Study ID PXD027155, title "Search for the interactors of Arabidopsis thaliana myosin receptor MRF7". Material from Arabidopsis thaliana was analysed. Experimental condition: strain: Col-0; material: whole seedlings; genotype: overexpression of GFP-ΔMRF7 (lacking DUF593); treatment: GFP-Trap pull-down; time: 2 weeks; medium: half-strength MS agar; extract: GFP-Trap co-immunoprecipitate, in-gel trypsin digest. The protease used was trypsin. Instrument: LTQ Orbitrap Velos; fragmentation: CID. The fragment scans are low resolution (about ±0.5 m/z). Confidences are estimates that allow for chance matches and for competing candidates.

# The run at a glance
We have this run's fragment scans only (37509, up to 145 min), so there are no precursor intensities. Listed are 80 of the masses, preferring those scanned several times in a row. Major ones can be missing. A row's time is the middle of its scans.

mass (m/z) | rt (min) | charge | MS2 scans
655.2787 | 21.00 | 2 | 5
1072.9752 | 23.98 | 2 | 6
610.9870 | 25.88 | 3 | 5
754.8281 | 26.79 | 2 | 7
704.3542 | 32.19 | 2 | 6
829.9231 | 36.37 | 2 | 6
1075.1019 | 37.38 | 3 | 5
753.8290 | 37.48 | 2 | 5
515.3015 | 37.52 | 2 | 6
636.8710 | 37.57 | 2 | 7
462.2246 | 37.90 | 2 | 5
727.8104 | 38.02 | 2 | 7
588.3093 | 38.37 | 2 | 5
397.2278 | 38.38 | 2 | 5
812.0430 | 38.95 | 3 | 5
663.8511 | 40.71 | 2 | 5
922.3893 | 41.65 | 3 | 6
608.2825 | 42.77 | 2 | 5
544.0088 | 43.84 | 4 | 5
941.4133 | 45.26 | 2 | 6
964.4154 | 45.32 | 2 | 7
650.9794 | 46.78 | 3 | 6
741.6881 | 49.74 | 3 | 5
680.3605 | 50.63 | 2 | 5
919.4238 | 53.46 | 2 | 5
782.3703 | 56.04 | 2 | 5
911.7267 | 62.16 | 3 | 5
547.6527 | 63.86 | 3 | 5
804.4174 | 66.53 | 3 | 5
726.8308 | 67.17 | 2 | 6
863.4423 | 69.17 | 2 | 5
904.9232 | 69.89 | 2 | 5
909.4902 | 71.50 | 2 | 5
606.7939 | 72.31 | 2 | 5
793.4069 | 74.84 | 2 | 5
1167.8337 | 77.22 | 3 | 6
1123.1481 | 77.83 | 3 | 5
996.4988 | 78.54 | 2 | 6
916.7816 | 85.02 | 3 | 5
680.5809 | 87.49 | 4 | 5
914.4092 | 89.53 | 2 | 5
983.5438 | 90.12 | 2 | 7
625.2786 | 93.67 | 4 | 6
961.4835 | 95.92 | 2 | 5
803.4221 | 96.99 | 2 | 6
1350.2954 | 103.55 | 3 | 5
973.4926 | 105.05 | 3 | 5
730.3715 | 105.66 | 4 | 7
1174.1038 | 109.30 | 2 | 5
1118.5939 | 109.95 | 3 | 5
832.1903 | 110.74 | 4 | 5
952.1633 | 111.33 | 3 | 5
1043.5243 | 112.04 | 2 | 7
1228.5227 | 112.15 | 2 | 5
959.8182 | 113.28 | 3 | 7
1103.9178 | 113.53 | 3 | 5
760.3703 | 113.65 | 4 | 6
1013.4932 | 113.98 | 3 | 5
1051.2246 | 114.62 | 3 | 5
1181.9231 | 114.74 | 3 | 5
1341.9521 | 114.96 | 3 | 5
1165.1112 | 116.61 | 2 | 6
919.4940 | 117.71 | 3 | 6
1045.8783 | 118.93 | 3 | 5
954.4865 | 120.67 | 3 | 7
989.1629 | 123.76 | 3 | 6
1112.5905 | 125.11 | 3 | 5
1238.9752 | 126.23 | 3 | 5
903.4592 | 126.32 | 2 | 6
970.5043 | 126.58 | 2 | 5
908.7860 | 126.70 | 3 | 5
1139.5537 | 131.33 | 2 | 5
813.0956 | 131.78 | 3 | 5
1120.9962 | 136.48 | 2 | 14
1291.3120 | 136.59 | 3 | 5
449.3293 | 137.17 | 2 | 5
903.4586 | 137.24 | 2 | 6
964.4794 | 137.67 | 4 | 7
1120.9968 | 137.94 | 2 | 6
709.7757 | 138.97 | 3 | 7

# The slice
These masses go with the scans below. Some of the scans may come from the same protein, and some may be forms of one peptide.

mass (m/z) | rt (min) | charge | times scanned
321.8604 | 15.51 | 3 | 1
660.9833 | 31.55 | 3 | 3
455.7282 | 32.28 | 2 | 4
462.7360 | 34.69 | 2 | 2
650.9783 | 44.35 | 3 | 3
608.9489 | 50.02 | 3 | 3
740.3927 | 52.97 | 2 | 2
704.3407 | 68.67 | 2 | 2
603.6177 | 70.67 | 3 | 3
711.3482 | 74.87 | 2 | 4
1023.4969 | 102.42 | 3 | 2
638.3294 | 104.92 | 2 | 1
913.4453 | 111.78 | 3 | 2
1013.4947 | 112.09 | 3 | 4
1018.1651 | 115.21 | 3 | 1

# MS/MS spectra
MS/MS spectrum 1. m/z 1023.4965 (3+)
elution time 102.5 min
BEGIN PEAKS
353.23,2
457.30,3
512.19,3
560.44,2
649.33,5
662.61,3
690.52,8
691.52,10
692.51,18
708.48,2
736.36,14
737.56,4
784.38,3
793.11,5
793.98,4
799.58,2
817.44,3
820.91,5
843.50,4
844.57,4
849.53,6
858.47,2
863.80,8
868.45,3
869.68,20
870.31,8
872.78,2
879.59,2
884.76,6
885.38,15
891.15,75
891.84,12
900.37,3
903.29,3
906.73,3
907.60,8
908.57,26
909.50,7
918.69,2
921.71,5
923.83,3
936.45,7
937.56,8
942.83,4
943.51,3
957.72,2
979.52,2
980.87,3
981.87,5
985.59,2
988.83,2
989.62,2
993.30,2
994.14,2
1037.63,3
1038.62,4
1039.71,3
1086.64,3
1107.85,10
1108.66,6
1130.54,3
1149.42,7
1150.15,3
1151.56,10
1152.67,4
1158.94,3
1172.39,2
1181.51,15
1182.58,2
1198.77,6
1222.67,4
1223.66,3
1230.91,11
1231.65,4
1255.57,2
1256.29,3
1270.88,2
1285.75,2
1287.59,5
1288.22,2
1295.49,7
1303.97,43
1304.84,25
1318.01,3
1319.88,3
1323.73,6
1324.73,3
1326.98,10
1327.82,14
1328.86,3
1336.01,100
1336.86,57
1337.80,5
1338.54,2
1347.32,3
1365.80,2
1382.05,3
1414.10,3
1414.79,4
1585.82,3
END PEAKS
Proposed peptide: ELGVPIVM[Oxidation]HDYLTGGFTANTSLSHYC[Carbamidomethyl]R[Methyl] (85%)
Peak assignments:
- y3, 512.19
- y4, 649.33
- y5, 736.36
- y6, 849.53
- y7, 936.45
- y8, 1037.63
- y9, 1151.56
- y10, 1222.67
- y11, 1323.73
- y15(2+), 843.50
- y19(2+), 1107.85
- y20(2+), 1181.51
- y21(2+), 1230.91
- y23(2+), 1336.01
- b7, 708.48
- b12(2+), 692.51
- b7-18, 690.52
- y23(3+) or y16-18(2+), 891.15
- y23-18(2+) or y23-17(2+), 1326.98
- y9+i, 1152.67
- y10+i, 1223.66
- y11+i, 1324.73

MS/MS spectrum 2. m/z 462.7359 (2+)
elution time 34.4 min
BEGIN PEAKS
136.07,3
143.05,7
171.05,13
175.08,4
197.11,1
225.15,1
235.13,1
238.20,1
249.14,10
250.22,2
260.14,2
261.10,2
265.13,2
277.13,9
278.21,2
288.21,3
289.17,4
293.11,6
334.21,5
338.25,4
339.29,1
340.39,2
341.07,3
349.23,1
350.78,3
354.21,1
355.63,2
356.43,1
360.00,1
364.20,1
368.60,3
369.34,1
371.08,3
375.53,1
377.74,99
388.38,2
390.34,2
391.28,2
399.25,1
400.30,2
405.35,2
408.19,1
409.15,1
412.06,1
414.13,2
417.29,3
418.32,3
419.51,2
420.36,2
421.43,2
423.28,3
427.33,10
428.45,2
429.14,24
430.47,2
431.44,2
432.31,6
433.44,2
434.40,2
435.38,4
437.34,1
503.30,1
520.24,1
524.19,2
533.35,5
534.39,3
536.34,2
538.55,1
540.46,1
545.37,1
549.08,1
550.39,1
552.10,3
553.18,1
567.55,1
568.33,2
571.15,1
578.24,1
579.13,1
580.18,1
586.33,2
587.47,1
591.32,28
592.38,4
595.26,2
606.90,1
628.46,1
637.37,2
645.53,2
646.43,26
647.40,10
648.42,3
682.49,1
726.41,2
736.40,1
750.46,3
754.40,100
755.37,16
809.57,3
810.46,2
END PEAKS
Proposed peptide: unassigned

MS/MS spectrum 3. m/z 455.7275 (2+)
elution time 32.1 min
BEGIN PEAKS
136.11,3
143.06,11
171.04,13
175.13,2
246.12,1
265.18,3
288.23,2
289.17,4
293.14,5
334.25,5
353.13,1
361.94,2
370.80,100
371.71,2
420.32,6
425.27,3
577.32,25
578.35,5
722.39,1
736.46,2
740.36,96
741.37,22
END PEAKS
Proposed peptide: AVYEC[Carbamidomethyl]LR (99%)
Peak assignments:
- y1, 175.13
- y2, 288.23
- y4, 577.32
- y4(2+), 289.17
- y5, 740.36
- y5(2+), 370.80
- y6(2+), 420.32
- b2, 171.04
- b3, 334.25
- b6, 736.46
- y5-18, 722.39
- a2, 143.06
- imm Y, 136.11
- y4+i, 578.35
- y5+i, 741.37

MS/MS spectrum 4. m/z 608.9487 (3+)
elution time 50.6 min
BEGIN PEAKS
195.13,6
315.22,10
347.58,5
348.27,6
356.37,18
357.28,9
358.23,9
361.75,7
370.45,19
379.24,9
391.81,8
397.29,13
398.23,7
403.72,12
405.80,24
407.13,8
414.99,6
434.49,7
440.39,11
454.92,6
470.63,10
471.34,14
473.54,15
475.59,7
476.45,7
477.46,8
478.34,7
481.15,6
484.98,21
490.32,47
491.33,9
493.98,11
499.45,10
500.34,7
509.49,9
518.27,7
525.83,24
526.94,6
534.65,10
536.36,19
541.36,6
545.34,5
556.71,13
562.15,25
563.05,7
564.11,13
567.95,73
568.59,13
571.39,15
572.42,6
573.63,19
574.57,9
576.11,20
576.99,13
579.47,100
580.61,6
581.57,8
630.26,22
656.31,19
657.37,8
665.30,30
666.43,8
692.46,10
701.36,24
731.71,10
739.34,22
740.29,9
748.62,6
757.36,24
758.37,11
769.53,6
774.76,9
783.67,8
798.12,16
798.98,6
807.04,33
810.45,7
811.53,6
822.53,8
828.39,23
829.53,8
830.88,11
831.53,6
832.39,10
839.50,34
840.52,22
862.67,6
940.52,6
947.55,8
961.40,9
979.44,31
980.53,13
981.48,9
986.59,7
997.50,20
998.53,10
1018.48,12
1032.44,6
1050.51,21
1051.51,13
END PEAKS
Proposed peptide: GHYLNATAGTC[Carbamidomethyl]E[Methyl]EM[Oxidation]IK (45%); GHYLNATAGTC[Carbamidomethyl]E[Methyl]EM[Oxidation]LK (45%)
These differ only by I and L, which have the same mass.
Peak assignments (first sequence):
- y3, 407.13
- y4, 536.36
- y6, 839.50
- y7, 940.52
- y8, 997.50
- y8(2+), 499.45
- b2, 195.13
- b3, 358.23
- b4, 471.34
- b6, 656.31
- b7, 757.36
- b7(2+), 379.24
- b8, 828.39
- b10, 986.59
- b10(2+), 493.98
- y4-18, 518.27
- y8-18(2+), 490.32
- y14-18(2+), 807.04
- b7-18, 739.34
- b8-18, 810.45
- b6+i, 657.37
- b7-18+i, 740.29
- b7+i, 758.37
- b8+i, 829.53
- y6+i, 840.52
- y8+i, 998.53

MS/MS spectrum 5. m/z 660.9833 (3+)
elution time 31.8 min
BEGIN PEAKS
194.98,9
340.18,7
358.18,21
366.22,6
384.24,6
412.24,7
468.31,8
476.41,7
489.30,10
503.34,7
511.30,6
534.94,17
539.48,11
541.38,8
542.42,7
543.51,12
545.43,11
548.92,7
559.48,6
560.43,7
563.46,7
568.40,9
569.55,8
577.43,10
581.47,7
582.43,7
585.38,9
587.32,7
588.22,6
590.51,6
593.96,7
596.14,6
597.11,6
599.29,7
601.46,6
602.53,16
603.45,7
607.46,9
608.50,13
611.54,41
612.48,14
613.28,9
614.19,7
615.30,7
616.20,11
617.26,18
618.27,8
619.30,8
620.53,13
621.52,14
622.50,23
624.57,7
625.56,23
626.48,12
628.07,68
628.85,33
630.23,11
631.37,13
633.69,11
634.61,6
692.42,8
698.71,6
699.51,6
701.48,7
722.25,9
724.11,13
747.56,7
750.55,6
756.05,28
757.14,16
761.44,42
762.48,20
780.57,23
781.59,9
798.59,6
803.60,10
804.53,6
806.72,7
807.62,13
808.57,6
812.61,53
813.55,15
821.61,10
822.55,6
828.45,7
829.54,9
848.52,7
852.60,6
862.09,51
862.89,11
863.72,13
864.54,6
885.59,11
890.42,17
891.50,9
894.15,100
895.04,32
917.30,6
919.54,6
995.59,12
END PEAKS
Proposed peptide: unassigned

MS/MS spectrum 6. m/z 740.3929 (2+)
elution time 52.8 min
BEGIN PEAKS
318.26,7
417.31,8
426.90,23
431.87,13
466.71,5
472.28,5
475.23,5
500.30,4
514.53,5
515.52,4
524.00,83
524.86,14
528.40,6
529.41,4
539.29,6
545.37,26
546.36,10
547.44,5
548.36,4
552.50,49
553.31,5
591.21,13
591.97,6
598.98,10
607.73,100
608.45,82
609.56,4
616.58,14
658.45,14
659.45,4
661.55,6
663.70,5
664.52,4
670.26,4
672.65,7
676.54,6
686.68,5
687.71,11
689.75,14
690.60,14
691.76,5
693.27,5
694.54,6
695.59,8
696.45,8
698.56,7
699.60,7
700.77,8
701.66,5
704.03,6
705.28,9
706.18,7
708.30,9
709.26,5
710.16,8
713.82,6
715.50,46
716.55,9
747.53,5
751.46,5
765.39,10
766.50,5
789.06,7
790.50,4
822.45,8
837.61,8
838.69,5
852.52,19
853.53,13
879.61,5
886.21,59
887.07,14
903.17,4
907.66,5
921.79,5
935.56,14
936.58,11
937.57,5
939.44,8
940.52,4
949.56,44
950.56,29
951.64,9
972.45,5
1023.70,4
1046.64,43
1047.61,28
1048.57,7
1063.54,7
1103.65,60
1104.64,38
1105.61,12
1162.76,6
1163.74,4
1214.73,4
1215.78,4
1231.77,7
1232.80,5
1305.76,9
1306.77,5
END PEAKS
Proposed peptide: TFQGPPHGIQVE[Methyl]R (85%)
Peak assignments:
- y2, 318.26
- y4, 545.37
- y5, 658.45
- y6, 715.50
- y7, 852.52
- y7(2+), 426.90
- y8, 949.56
- y9, 1046.64
- y9(2+), 524.00
- y10, 1103.65
- y10(2+), 552.50
- y11, 1231.77
- y11(2+), 616.58
- b7, 765.39
- b8, 822.45
- b9, 935.56
- b10, 1063.54
- b11, 1162.76
- b12, 1305.76
- y4-17, 528.40
- y11-17, 1214.73
- y4+i, 546.36
- y5+i, 659.45
- y6+i, 716.55
- b7+i, 766.50
- y7+i, 853.53
- b9+i, 936.58
- y8+i, 950.56
- y9+i, 1047.61
- y10+i, 1104.64
- b11+i, 1163.74
- y11-17+i, 1215.78
- y11+i, 1232.80
- b12+i, 1306.77

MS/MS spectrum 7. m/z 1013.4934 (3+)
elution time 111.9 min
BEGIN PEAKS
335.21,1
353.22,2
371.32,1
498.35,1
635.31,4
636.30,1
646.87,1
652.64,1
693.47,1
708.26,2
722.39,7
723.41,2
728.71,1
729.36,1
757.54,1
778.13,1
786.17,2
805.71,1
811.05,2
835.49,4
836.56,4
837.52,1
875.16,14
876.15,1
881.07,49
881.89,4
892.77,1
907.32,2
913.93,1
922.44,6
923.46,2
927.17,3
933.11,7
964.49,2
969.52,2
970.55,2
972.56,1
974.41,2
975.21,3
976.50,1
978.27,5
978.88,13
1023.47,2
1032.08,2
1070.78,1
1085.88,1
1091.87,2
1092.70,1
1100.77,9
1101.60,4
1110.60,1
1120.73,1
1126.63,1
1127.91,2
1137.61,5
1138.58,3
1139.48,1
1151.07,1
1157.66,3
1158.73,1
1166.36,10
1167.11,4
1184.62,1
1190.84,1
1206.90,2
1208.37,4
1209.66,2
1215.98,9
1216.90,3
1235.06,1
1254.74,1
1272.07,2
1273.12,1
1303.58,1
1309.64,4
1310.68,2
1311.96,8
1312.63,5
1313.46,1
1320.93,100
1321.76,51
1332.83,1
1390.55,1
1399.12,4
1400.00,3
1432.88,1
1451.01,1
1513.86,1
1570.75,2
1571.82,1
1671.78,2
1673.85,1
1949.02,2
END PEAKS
Compared with scan 1, the neutral mass is about 30.01 Da lighter. Shifted by that mass, divided by the ion's charge: scan 1's y20(2+) to 1166.36, y21(2+) to 1215.98, y23(2+) to 1320.93.
Proposed peptide: ELGVPIVMHDYLTGGFTANTSLSHYC[Carbamidomethyl]R (99%)
Peak assignments:
- y4, 635.31
- y5, 722.39
- y6, 835.49
- y7, 922.44
- y9, 1137.61
- y11, 1309.64
- y14, 1570.75
- y15(2+), 836.56
- y17(2+), 974.41
- y19(2+), 1100.77
- y20(2+), 1166.36
- y21(2+), 1215.98
- y21(3+), 811.05
- y23(2+), 1320.93
- y23(3+), 881.07
- y25(2+), 1399.12
- y25(3+), 933.11
- y23-18(3+) or y23-17(3+), 875.16
- y4+i, 636.30
- y5+i, 723.41
- y7+i, 923.46
- y9+i, 1138.58
- y11+i, 1310.68
- y14+i, 1571.82

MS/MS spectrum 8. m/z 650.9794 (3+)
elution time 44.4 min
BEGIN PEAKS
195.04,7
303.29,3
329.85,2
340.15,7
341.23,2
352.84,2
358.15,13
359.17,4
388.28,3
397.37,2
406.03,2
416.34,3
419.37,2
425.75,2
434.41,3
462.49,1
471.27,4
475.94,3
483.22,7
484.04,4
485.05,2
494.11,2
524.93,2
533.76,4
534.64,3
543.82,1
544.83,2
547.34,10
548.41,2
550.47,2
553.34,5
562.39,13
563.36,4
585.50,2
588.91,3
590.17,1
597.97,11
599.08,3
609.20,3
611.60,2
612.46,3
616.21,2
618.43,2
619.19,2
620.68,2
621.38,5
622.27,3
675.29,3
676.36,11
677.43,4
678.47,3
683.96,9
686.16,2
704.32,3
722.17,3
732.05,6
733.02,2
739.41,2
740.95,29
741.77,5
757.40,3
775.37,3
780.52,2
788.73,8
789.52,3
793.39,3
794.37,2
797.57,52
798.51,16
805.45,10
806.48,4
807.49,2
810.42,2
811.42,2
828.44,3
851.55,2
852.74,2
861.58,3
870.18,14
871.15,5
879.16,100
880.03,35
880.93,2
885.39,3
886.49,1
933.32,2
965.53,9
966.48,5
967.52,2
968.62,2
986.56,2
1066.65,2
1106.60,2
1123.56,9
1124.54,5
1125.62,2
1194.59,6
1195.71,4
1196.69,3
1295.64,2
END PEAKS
Proposed peptide: GHYLNATAGTC[Carbamidomethyl]EEMIKR (50%); GHYLNATAGTC[Carbamidomethyl]EEMLKR (50%)
These differ only by I and L, which have the same mass.
Peak assignments (first sequence):
- y2, 303.29
- y3, 416.34
- y4, 547.34
- y5, 676.36
- y6, 805.45
- y7, 965.53
- y7(2+), 483.22
- y8, 1066.65
- y8(2+), 533.76
- y9, 1123.56
- y9(2+), 562.39
- y10, 1194.59
- y10(2+), 597.97
- y11, 1295.64
- y12(2+), 683.96
- y13(2+), 740.95
- y14(2+), 797.57
- y15(2+), 879.16
- b2, 195.04
- b3, 358.15
- b4, 471.27
- b7, 757.40
- b8, 828.44
- b9, 885.39
- y15-18(2+), 870.18
- b3-18, 340.15
- b7-18, 739.41
- b3+i, 359.17
- y4+i, 548.41
- y5+i, 677.43
- y6+i, 806.48
- b9+i, 886.49
- y7+i, 966.48
- y9+i, 1124.54
- y10+i, 1195.71

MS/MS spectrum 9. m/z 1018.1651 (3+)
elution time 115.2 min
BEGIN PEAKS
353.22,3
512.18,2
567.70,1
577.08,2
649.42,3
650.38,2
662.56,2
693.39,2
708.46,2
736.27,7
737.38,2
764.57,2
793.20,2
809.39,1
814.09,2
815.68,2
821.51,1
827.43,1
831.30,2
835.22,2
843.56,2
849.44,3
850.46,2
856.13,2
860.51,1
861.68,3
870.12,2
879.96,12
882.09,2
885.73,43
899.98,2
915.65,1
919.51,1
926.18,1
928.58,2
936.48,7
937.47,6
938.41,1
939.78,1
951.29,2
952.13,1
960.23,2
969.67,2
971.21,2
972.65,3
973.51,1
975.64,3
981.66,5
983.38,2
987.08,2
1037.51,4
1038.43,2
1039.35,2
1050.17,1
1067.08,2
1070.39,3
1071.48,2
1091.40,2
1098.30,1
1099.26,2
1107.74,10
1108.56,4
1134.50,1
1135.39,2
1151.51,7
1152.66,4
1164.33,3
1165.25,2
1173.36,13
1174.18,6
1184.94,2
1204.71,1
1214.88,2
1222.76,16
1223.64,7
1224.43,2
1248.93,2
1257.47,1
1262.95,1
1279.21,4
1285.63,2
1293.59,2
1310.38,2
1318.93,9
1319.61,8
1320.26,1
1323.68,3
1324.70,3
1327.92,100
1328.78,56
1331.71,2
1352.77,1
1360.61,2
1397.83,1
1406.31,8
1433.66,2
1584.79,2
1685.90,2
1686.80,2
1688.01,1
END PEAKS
Relative to scan 7, this peptide measures about 14.02 Da heavier. Moved by the same mass: that scan's y4 to 649.42, y5 to 736.27, y6 to 849.44, y7 to 936.48, y9 to 1151.51.
Proposed peptide: ELGVPIVMHDYLTGGFTANTSLSHYC[Carbamidomethyl]R[Methyl] (90%)
Peak assignments:
- y4, 649.42
- y5, 736.27
- y6, 849.44
- y7, 936.48
- y8, 1037.51
- y9, 1151.51
- y11, 1323.68
- y14, 1584.79
- y15(2+), 843.56
- y16(2+), 899.98
- y17(2+), 981.66
- y19(2+), 1107.74
- y20(2+), 1173.36
- y21(2+), 1222.76
- y22(2+), 1279.21
- y23(2+), 1327.92
- y23(3+), 885.73
- y17-18(2+), 972.65
- y23-18(2+), 1318.93
- y4+i, 650.38
- y5+i, 737.38
- y6+i, 850.46
- y8+i, 1038.43
- y9+i, 1152.66
- y11+i, 1324.70

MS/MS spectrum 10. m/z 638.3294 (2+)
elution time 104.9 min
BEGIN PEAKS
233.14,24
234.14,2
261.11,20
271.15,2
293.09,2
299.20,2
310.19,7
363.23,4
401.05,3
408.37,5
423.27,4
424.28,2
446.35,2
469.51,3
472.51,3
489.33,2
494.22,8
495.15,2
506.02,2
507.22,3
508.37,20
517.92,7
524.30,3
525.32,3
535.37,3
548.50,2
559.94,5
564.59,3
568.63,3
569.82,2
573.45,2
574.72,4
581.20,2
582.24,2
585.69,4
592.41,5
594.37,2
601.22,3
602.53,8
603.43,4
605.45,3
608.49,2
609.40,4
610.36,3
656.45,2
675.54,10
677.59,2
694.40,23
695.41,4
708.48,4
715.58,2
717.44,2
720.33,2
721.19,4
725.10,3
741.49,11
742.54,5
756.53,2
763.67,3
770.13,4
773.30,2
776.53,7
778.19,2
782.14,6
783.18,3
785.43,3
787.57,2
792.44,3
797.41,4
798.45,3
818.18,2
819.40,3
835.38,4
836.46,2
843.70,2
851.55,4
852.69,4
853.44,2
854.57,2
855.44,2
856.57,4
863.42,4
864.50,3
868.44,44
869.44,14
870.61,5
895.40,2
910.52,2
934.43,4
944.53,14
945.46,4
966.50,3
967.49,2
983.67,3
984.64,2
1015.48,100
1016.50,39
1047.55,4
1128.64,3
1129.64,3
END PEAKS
Proposed peptide: FLFC[Propionamide]AEAIYK (75%)
Peak assignments:
- y2, 310.19
- y3, 423.27
- y4, 494.22
- y6, 694.40
- y7, 868.44
- y8, 1015.48
- y8(2+), 508.37
- y9, 1128.64
- b2, 261.11
- b8, 966.50
- b7-18, 835.38
- a2, 233.14
- y4+i, 495.15
- y6+i, 695.41
- b7-18+i, 836.46
- y7+i, 869.44
- b8+i, 967.49
- y8+i, 1016.50

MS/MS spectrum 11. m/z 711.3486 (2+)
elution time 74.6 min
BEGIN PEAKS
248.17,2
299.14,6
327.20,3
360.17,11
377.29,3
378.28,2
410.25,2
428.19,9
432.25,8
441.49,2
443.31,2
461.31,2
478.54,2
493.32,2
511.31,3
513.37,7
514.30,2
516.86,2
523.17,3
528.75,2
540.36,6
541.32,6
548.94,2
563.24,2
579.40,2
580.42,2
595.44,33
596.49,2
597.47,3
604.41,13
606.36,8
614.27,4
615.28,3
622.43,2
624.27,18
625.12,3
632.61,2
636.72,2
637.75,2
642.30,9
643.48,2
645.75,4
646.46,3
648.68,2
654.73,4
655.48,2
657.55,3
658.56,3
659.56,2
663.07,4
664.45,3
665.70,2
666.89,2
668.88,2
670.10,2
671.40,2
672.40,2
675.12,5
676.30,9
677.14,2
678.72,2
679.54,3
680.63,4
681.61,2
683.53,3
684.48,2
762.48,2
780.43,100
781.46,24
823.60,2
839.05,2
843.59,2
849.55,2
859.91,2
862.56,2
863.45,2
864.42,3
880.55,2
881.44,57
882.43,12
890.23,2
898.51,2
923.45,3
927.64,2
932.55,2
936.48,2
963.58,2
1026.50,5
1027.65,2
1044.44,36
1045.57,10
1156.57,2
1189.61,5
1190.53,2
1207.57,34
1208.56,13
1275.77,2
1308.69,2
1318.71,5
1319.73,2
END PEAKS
Proposed peptide: LTYYTPE[Methyl]YETK (90%)
Peak assignments:
- y2, 248.17
- y3, 377.29
- y4, 540.36
- y6, 780.43
- y7, 881.44
- y8, 1044.44
- y9, 1207.57
- y9(2+), 604.41
- y10, 1308.69
- b4, 541.32
- b5, 642.30
- y8-18, 1026.50
- y9-18, 1189.61
- y9-18(2+), 595.44
- b5-18, 624.27
- b9-18, 1156.57
- a4, 513.37
- b3-18 or y3-17, 360.17
- b5-18+i, 625.12
- b5+i, 643.48
- y6+i, 781.46
- y8-18+i, 1027.65
- y9+i, 1208.56

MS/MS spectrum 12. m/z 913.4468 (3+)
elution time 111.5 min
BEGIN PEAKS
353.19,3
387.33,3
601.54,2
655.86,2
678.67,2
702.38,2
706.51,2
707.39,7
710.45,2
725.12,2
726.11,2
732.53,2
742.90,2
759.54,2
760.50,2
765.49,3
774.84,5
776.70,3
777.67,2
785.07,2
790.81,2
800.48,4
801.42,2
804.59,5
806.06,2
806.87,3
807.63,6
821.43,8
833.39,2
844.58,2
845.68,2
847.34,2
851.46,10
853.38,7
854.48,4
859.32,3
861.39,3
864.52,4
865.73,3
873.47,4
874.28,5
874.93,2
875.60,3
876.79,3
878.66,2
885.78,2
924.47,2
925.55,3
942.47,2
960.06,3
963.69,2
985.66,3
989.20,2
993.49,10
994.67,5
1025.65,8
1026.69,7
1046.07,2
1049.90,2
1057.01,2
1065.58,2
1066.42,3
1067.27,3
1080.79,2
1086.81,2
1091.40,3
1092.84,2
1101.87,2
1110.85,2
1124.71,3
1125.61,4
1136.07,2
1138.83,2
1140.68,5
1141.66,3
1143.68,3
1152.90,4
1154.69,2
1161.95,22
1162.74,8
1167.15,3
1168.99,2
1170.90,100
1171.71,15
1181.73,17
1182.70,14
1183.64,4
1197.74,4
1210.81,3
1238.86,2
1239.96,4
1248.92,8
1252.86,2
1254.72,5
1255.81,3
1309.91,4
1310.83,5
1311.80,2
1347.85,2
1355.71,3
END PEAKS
Compared with scan 1, the neutral mass is about 330.15 Da lighter. Moved by the same mass, divided by the ion's charge: scan 1's y8 to 707.39 (y6 here), y9 to 821.43 (y7 here), y11 to 993.49 (y9 here), y21(2+) to 1065.58 (y19(2+) here), y23(2+) to 1170.90 (y21(2+) here).
Proposed peptide: ELGVPIVM[Oxidation]HDYLTGGFTANTSLSHY (99%)
Peak assignments:
- y6, 707.39
- y7, 821.43
- y9, 993.49
- y10, 1140.68
- y11, 1197.74
- y12, 1254.72
- y13, 1355.71
- y19(2+), 1065.58
- y21(2+), 1170.90
- y21-18(2+) or y21-17(2+), 1161.95
- y9+i, 994.67
- y10+i, 1141.66
- y12+i, 1255.81

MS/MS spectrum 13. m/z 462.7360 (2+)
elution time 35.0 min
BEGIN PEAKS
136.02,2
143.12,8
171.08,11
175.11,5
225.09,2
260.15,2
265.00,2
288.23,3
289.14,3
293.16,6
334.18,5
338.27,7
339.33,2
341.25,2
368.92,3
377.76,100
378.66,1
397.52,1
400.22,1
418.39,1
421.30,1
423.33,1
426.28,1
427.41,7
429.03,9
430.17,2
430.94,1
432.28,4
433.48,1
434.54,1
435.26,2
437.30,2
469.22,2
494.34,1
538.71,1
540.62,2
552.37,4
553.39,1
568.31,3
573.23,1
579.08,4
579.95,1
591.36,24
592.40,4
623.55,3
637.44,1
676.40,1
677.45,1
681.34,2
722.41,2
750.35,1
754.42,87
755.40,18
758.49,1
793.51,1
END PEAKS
Compared with scan 3, the neutral mass is about 14.02 Da heavier. Shared peaks include that scan's b2, b3, y1 and y2. Moved by the same mass, divided by the ion's charge: scan 3's y4 to 591.36, y5 to 754.42, y5(2+) to 377.76, y6(2+) to 427.41.
Proposed peptide: AVYEC[Propionamide]LR (75%)
Peak assignments:
- y1, 175.11
- y2, 288.23
- y4, 591.36
- y5, 754.42
- y5(2+), 377.76
- y6(2+), 427.41
- b2, 171.08
- b3, 334.18
- a2, 143.12
- a6, 722.41
- y4+i, 592.40
- y5+i, 755.40

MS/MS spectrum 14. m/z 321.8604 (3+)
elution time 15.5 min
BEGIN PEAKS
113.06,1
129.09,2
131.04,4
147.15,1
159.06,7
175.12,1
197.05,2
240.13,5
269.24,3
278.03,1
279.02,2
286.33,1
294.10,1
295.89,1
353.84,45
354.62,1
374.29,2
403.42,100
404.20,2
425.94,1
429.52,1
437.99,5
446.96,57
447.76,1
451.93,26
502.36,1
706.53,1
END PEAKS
Proposed peptide: ASVGFKAGVK (99%)
Peak assignments:
- y4, 374.29
- y5, 502.36
- y7(2+), 353.84
- y8(2+), 403.42
- y8(3+), 269.24
- y9(2+), 446.96
- b2, 159.06
- y9-18(2+), 437.99
- b3-18, 240.13
- a2, 131.04

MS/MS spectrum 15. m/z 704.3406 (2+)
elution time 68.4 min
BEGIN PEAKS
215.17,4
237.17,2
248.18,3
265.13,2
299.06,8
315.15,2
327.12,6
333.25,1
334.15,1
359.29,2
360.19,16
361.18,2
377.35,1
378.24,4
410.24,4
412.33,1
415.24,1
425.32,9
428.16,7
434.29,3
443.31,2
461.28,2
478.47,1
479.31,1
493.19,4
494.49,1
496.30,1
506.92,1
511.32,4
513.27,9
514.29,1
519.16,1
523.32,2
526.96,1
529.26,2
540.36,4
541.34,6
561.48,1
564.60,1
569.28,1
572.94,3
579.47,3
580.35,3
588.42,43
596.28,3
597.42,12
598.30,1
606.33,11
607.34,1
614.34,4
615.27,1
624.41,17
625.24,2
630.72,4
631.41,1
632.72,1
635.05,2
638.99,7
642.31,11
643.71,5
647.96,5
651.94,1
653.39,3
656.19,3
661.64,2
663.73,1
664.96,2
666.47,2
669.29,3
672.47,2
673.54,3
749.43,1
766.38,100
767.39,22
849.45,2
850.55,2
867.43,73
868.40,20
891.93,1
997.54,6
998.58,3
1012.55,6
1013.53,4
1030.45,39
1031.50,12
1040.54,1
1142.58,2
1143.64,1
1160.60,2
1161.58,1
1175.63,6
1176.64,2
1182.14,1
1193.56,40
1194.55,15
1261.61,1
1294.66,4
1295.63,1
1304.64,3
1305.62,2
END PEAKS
Compared with scan 11, this peptide measures about 14.02 Da lighter. The peaks in common include that scan's b4, b5, y2 and y4. Moved by the same mass, divided by the ion's charge: that scan's y6 to 766.38, y7 to 867.43, y8 to 1030.45, y9 to 1193.56, y9(2+) to 597.42.
Proposed peptide: LTYYTPEYETK (99%)
Peak assignments:
- y2, 248.18
- y4, 540.36
- y5, 669.29
- y6, 766.38
- y7, 867.43
- y7(2+), 434.29
- y8, 1030.45
- y9, 1193.56
- y9(2+), 597.42
- y10, 1294.66
- y10(2+), 647.96
- b2, 215.17
- b3, 378.24
- b4, 541.34
- b5, 642.31
- b8, 1031.50
- y3-18, 359.29
- y7-18(2+), 425.32
- y8-18, 1012.55
- y9-18, 1175.63
- y9-18(2+), 588.42
- b5-18, 624.41
- b9-18, 1142.58
- a4, 513.27
- a5, 614.34
- b3-18 or y3-17, 360.19
- b5-18+i, 625.24
- y6+i, 767.39
- b9-18+i, 1143.64
- y9-18+i, 1176.64
- y9+i, 1194.55
- y10+i, 1295.63

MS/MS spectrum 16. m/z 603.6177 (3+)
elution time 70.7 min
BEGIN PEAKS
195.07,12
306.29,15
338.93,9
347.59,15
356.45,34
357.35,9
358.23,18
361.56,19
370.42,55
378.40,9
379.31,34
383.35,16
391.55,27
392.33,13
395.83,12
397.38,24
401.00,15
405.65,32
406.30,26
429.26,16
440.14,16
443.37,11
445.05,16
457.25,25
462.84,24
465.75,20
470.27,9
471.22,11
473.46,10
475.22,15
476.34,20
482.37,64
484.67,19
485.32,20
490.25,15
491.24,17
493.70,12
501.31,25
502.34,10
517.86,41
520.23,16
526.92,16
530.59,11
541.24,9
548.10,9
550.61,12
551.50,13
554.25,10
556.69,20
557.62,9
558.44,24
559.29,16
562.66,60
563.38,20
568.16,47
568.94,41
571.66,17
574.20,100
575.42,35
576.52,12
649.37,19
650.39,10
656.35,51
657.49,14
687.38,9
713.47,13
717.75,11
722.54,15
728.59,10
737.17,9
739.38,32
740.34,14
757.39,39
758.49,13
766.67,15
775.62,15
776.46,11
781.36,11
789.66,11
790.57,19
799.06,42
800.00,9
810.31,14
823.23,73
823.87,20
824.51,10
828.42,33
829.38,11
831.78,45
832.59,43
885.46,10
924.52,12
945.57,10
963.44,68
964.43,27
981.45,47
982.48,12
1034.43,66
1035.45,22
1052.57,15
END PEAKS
Proposed peptide: GHYLNATAGTC[Carbamidomethyl]E[Methyl]EMIK (45%); GHYLNATAGTC[Carbamidomethyl]E[Methyl]EMLK (45%)
These differ only by I and L, which have the same mass.
Peak assignments (first sequence):
- y4, 520.23
- y7, 924.52
- y8, 981.45
- y8(2+), 491.24
- y9, 1052.57
- y9(2+), 526.92
- b2, 195.07
- b3, 358.23
- b4, 471.22
- b6, 656.35
- b7, 757.39
- b7(2+), 379.31
- b8, 828.42
- b9, 885.46
- b9(2+), 443.37
- b10(2+), 493.70
- b11(2+), 574.20
- b14(2+), 775.62
- b15(2+), 831.78
- b7-18, 739.38
- b6+i, 657.49
- b7+i, 758.49
- b8+i, 829.38
- y8+i, 982.48

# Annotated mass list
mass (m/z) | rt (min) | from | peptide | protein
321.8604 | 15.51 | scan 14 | ASVGFKAGVK | rbcL
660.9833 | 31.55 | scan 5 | not assigned | -
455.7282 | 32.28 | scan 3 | AVYEC[Carbamidomethyl]LR | rbcL (or a close relative)
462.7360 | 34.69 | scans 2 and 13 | AVYEC[Propionamide]LR (uncertain) | rbcL (or a close relative), if the peptide is right
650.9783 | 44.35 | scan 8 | GHYLNATAGTC[Carbamidomethyl]EEMIKR (I or L uncertain) | rbcL (or a close relative)
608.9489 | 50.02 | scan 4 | GHYLNATAGTC[Carbamidomethyl]E[Methyl]EM[Oxidation]IK (I or L uncertain) | rbcL (or a close relative)
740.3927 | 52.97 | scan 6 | TFQGPPHGIQVE[Methyl]R | rbcL
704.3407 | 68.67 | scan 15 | LTYYTPEYETK | rbcL
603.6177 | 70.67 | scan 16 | GHYLNATAGTC[Carbamidomethyl]E[Methyl]EMIK (I or L uncertain) | rbcL (or a close relative)
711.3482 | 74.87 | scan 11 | LTYYTPE[Methyl]YETK | rbcL
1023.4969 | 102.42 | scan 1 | ELGVPIVM[Oxidation]HDYLTGGFTANTSLSHYC[Carbamidomethyl]R[Methyl] | rbcL
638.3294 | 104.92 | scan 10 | FLFC[Propionamide]AEAIYK (uncertain) | rbcL, if the peptide is right
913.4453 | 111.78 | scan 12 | ELGVPIVM[Oxidation]HDYLTGGFTANTSLSHY | rbcL
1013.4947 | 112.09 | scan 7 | ELGVPIVMHDYLTGGFTANTSLSHYC[Carbamidomethyl]R | rbcL
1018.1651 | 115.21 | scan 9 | ELGVPIVMHDYLTGGFTANTSLSHYC[Carbamidomethyl]R[Methyl] | rbcL

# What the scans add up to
- Scans 1, 3, 4, 6, 7, 8, 9, 11, 12, 14, 15 and 16: 8 peptides of Ribulose bisphosphate carboxylase large chain (rbcL, O03042). These scans cover residues 9-18, 22-32, 147-159, 188-194, 237-253 and 259-285 of its 479 residues. 3 of the peptides could also come from a close relative. Scans 10 and 13 may belong here too.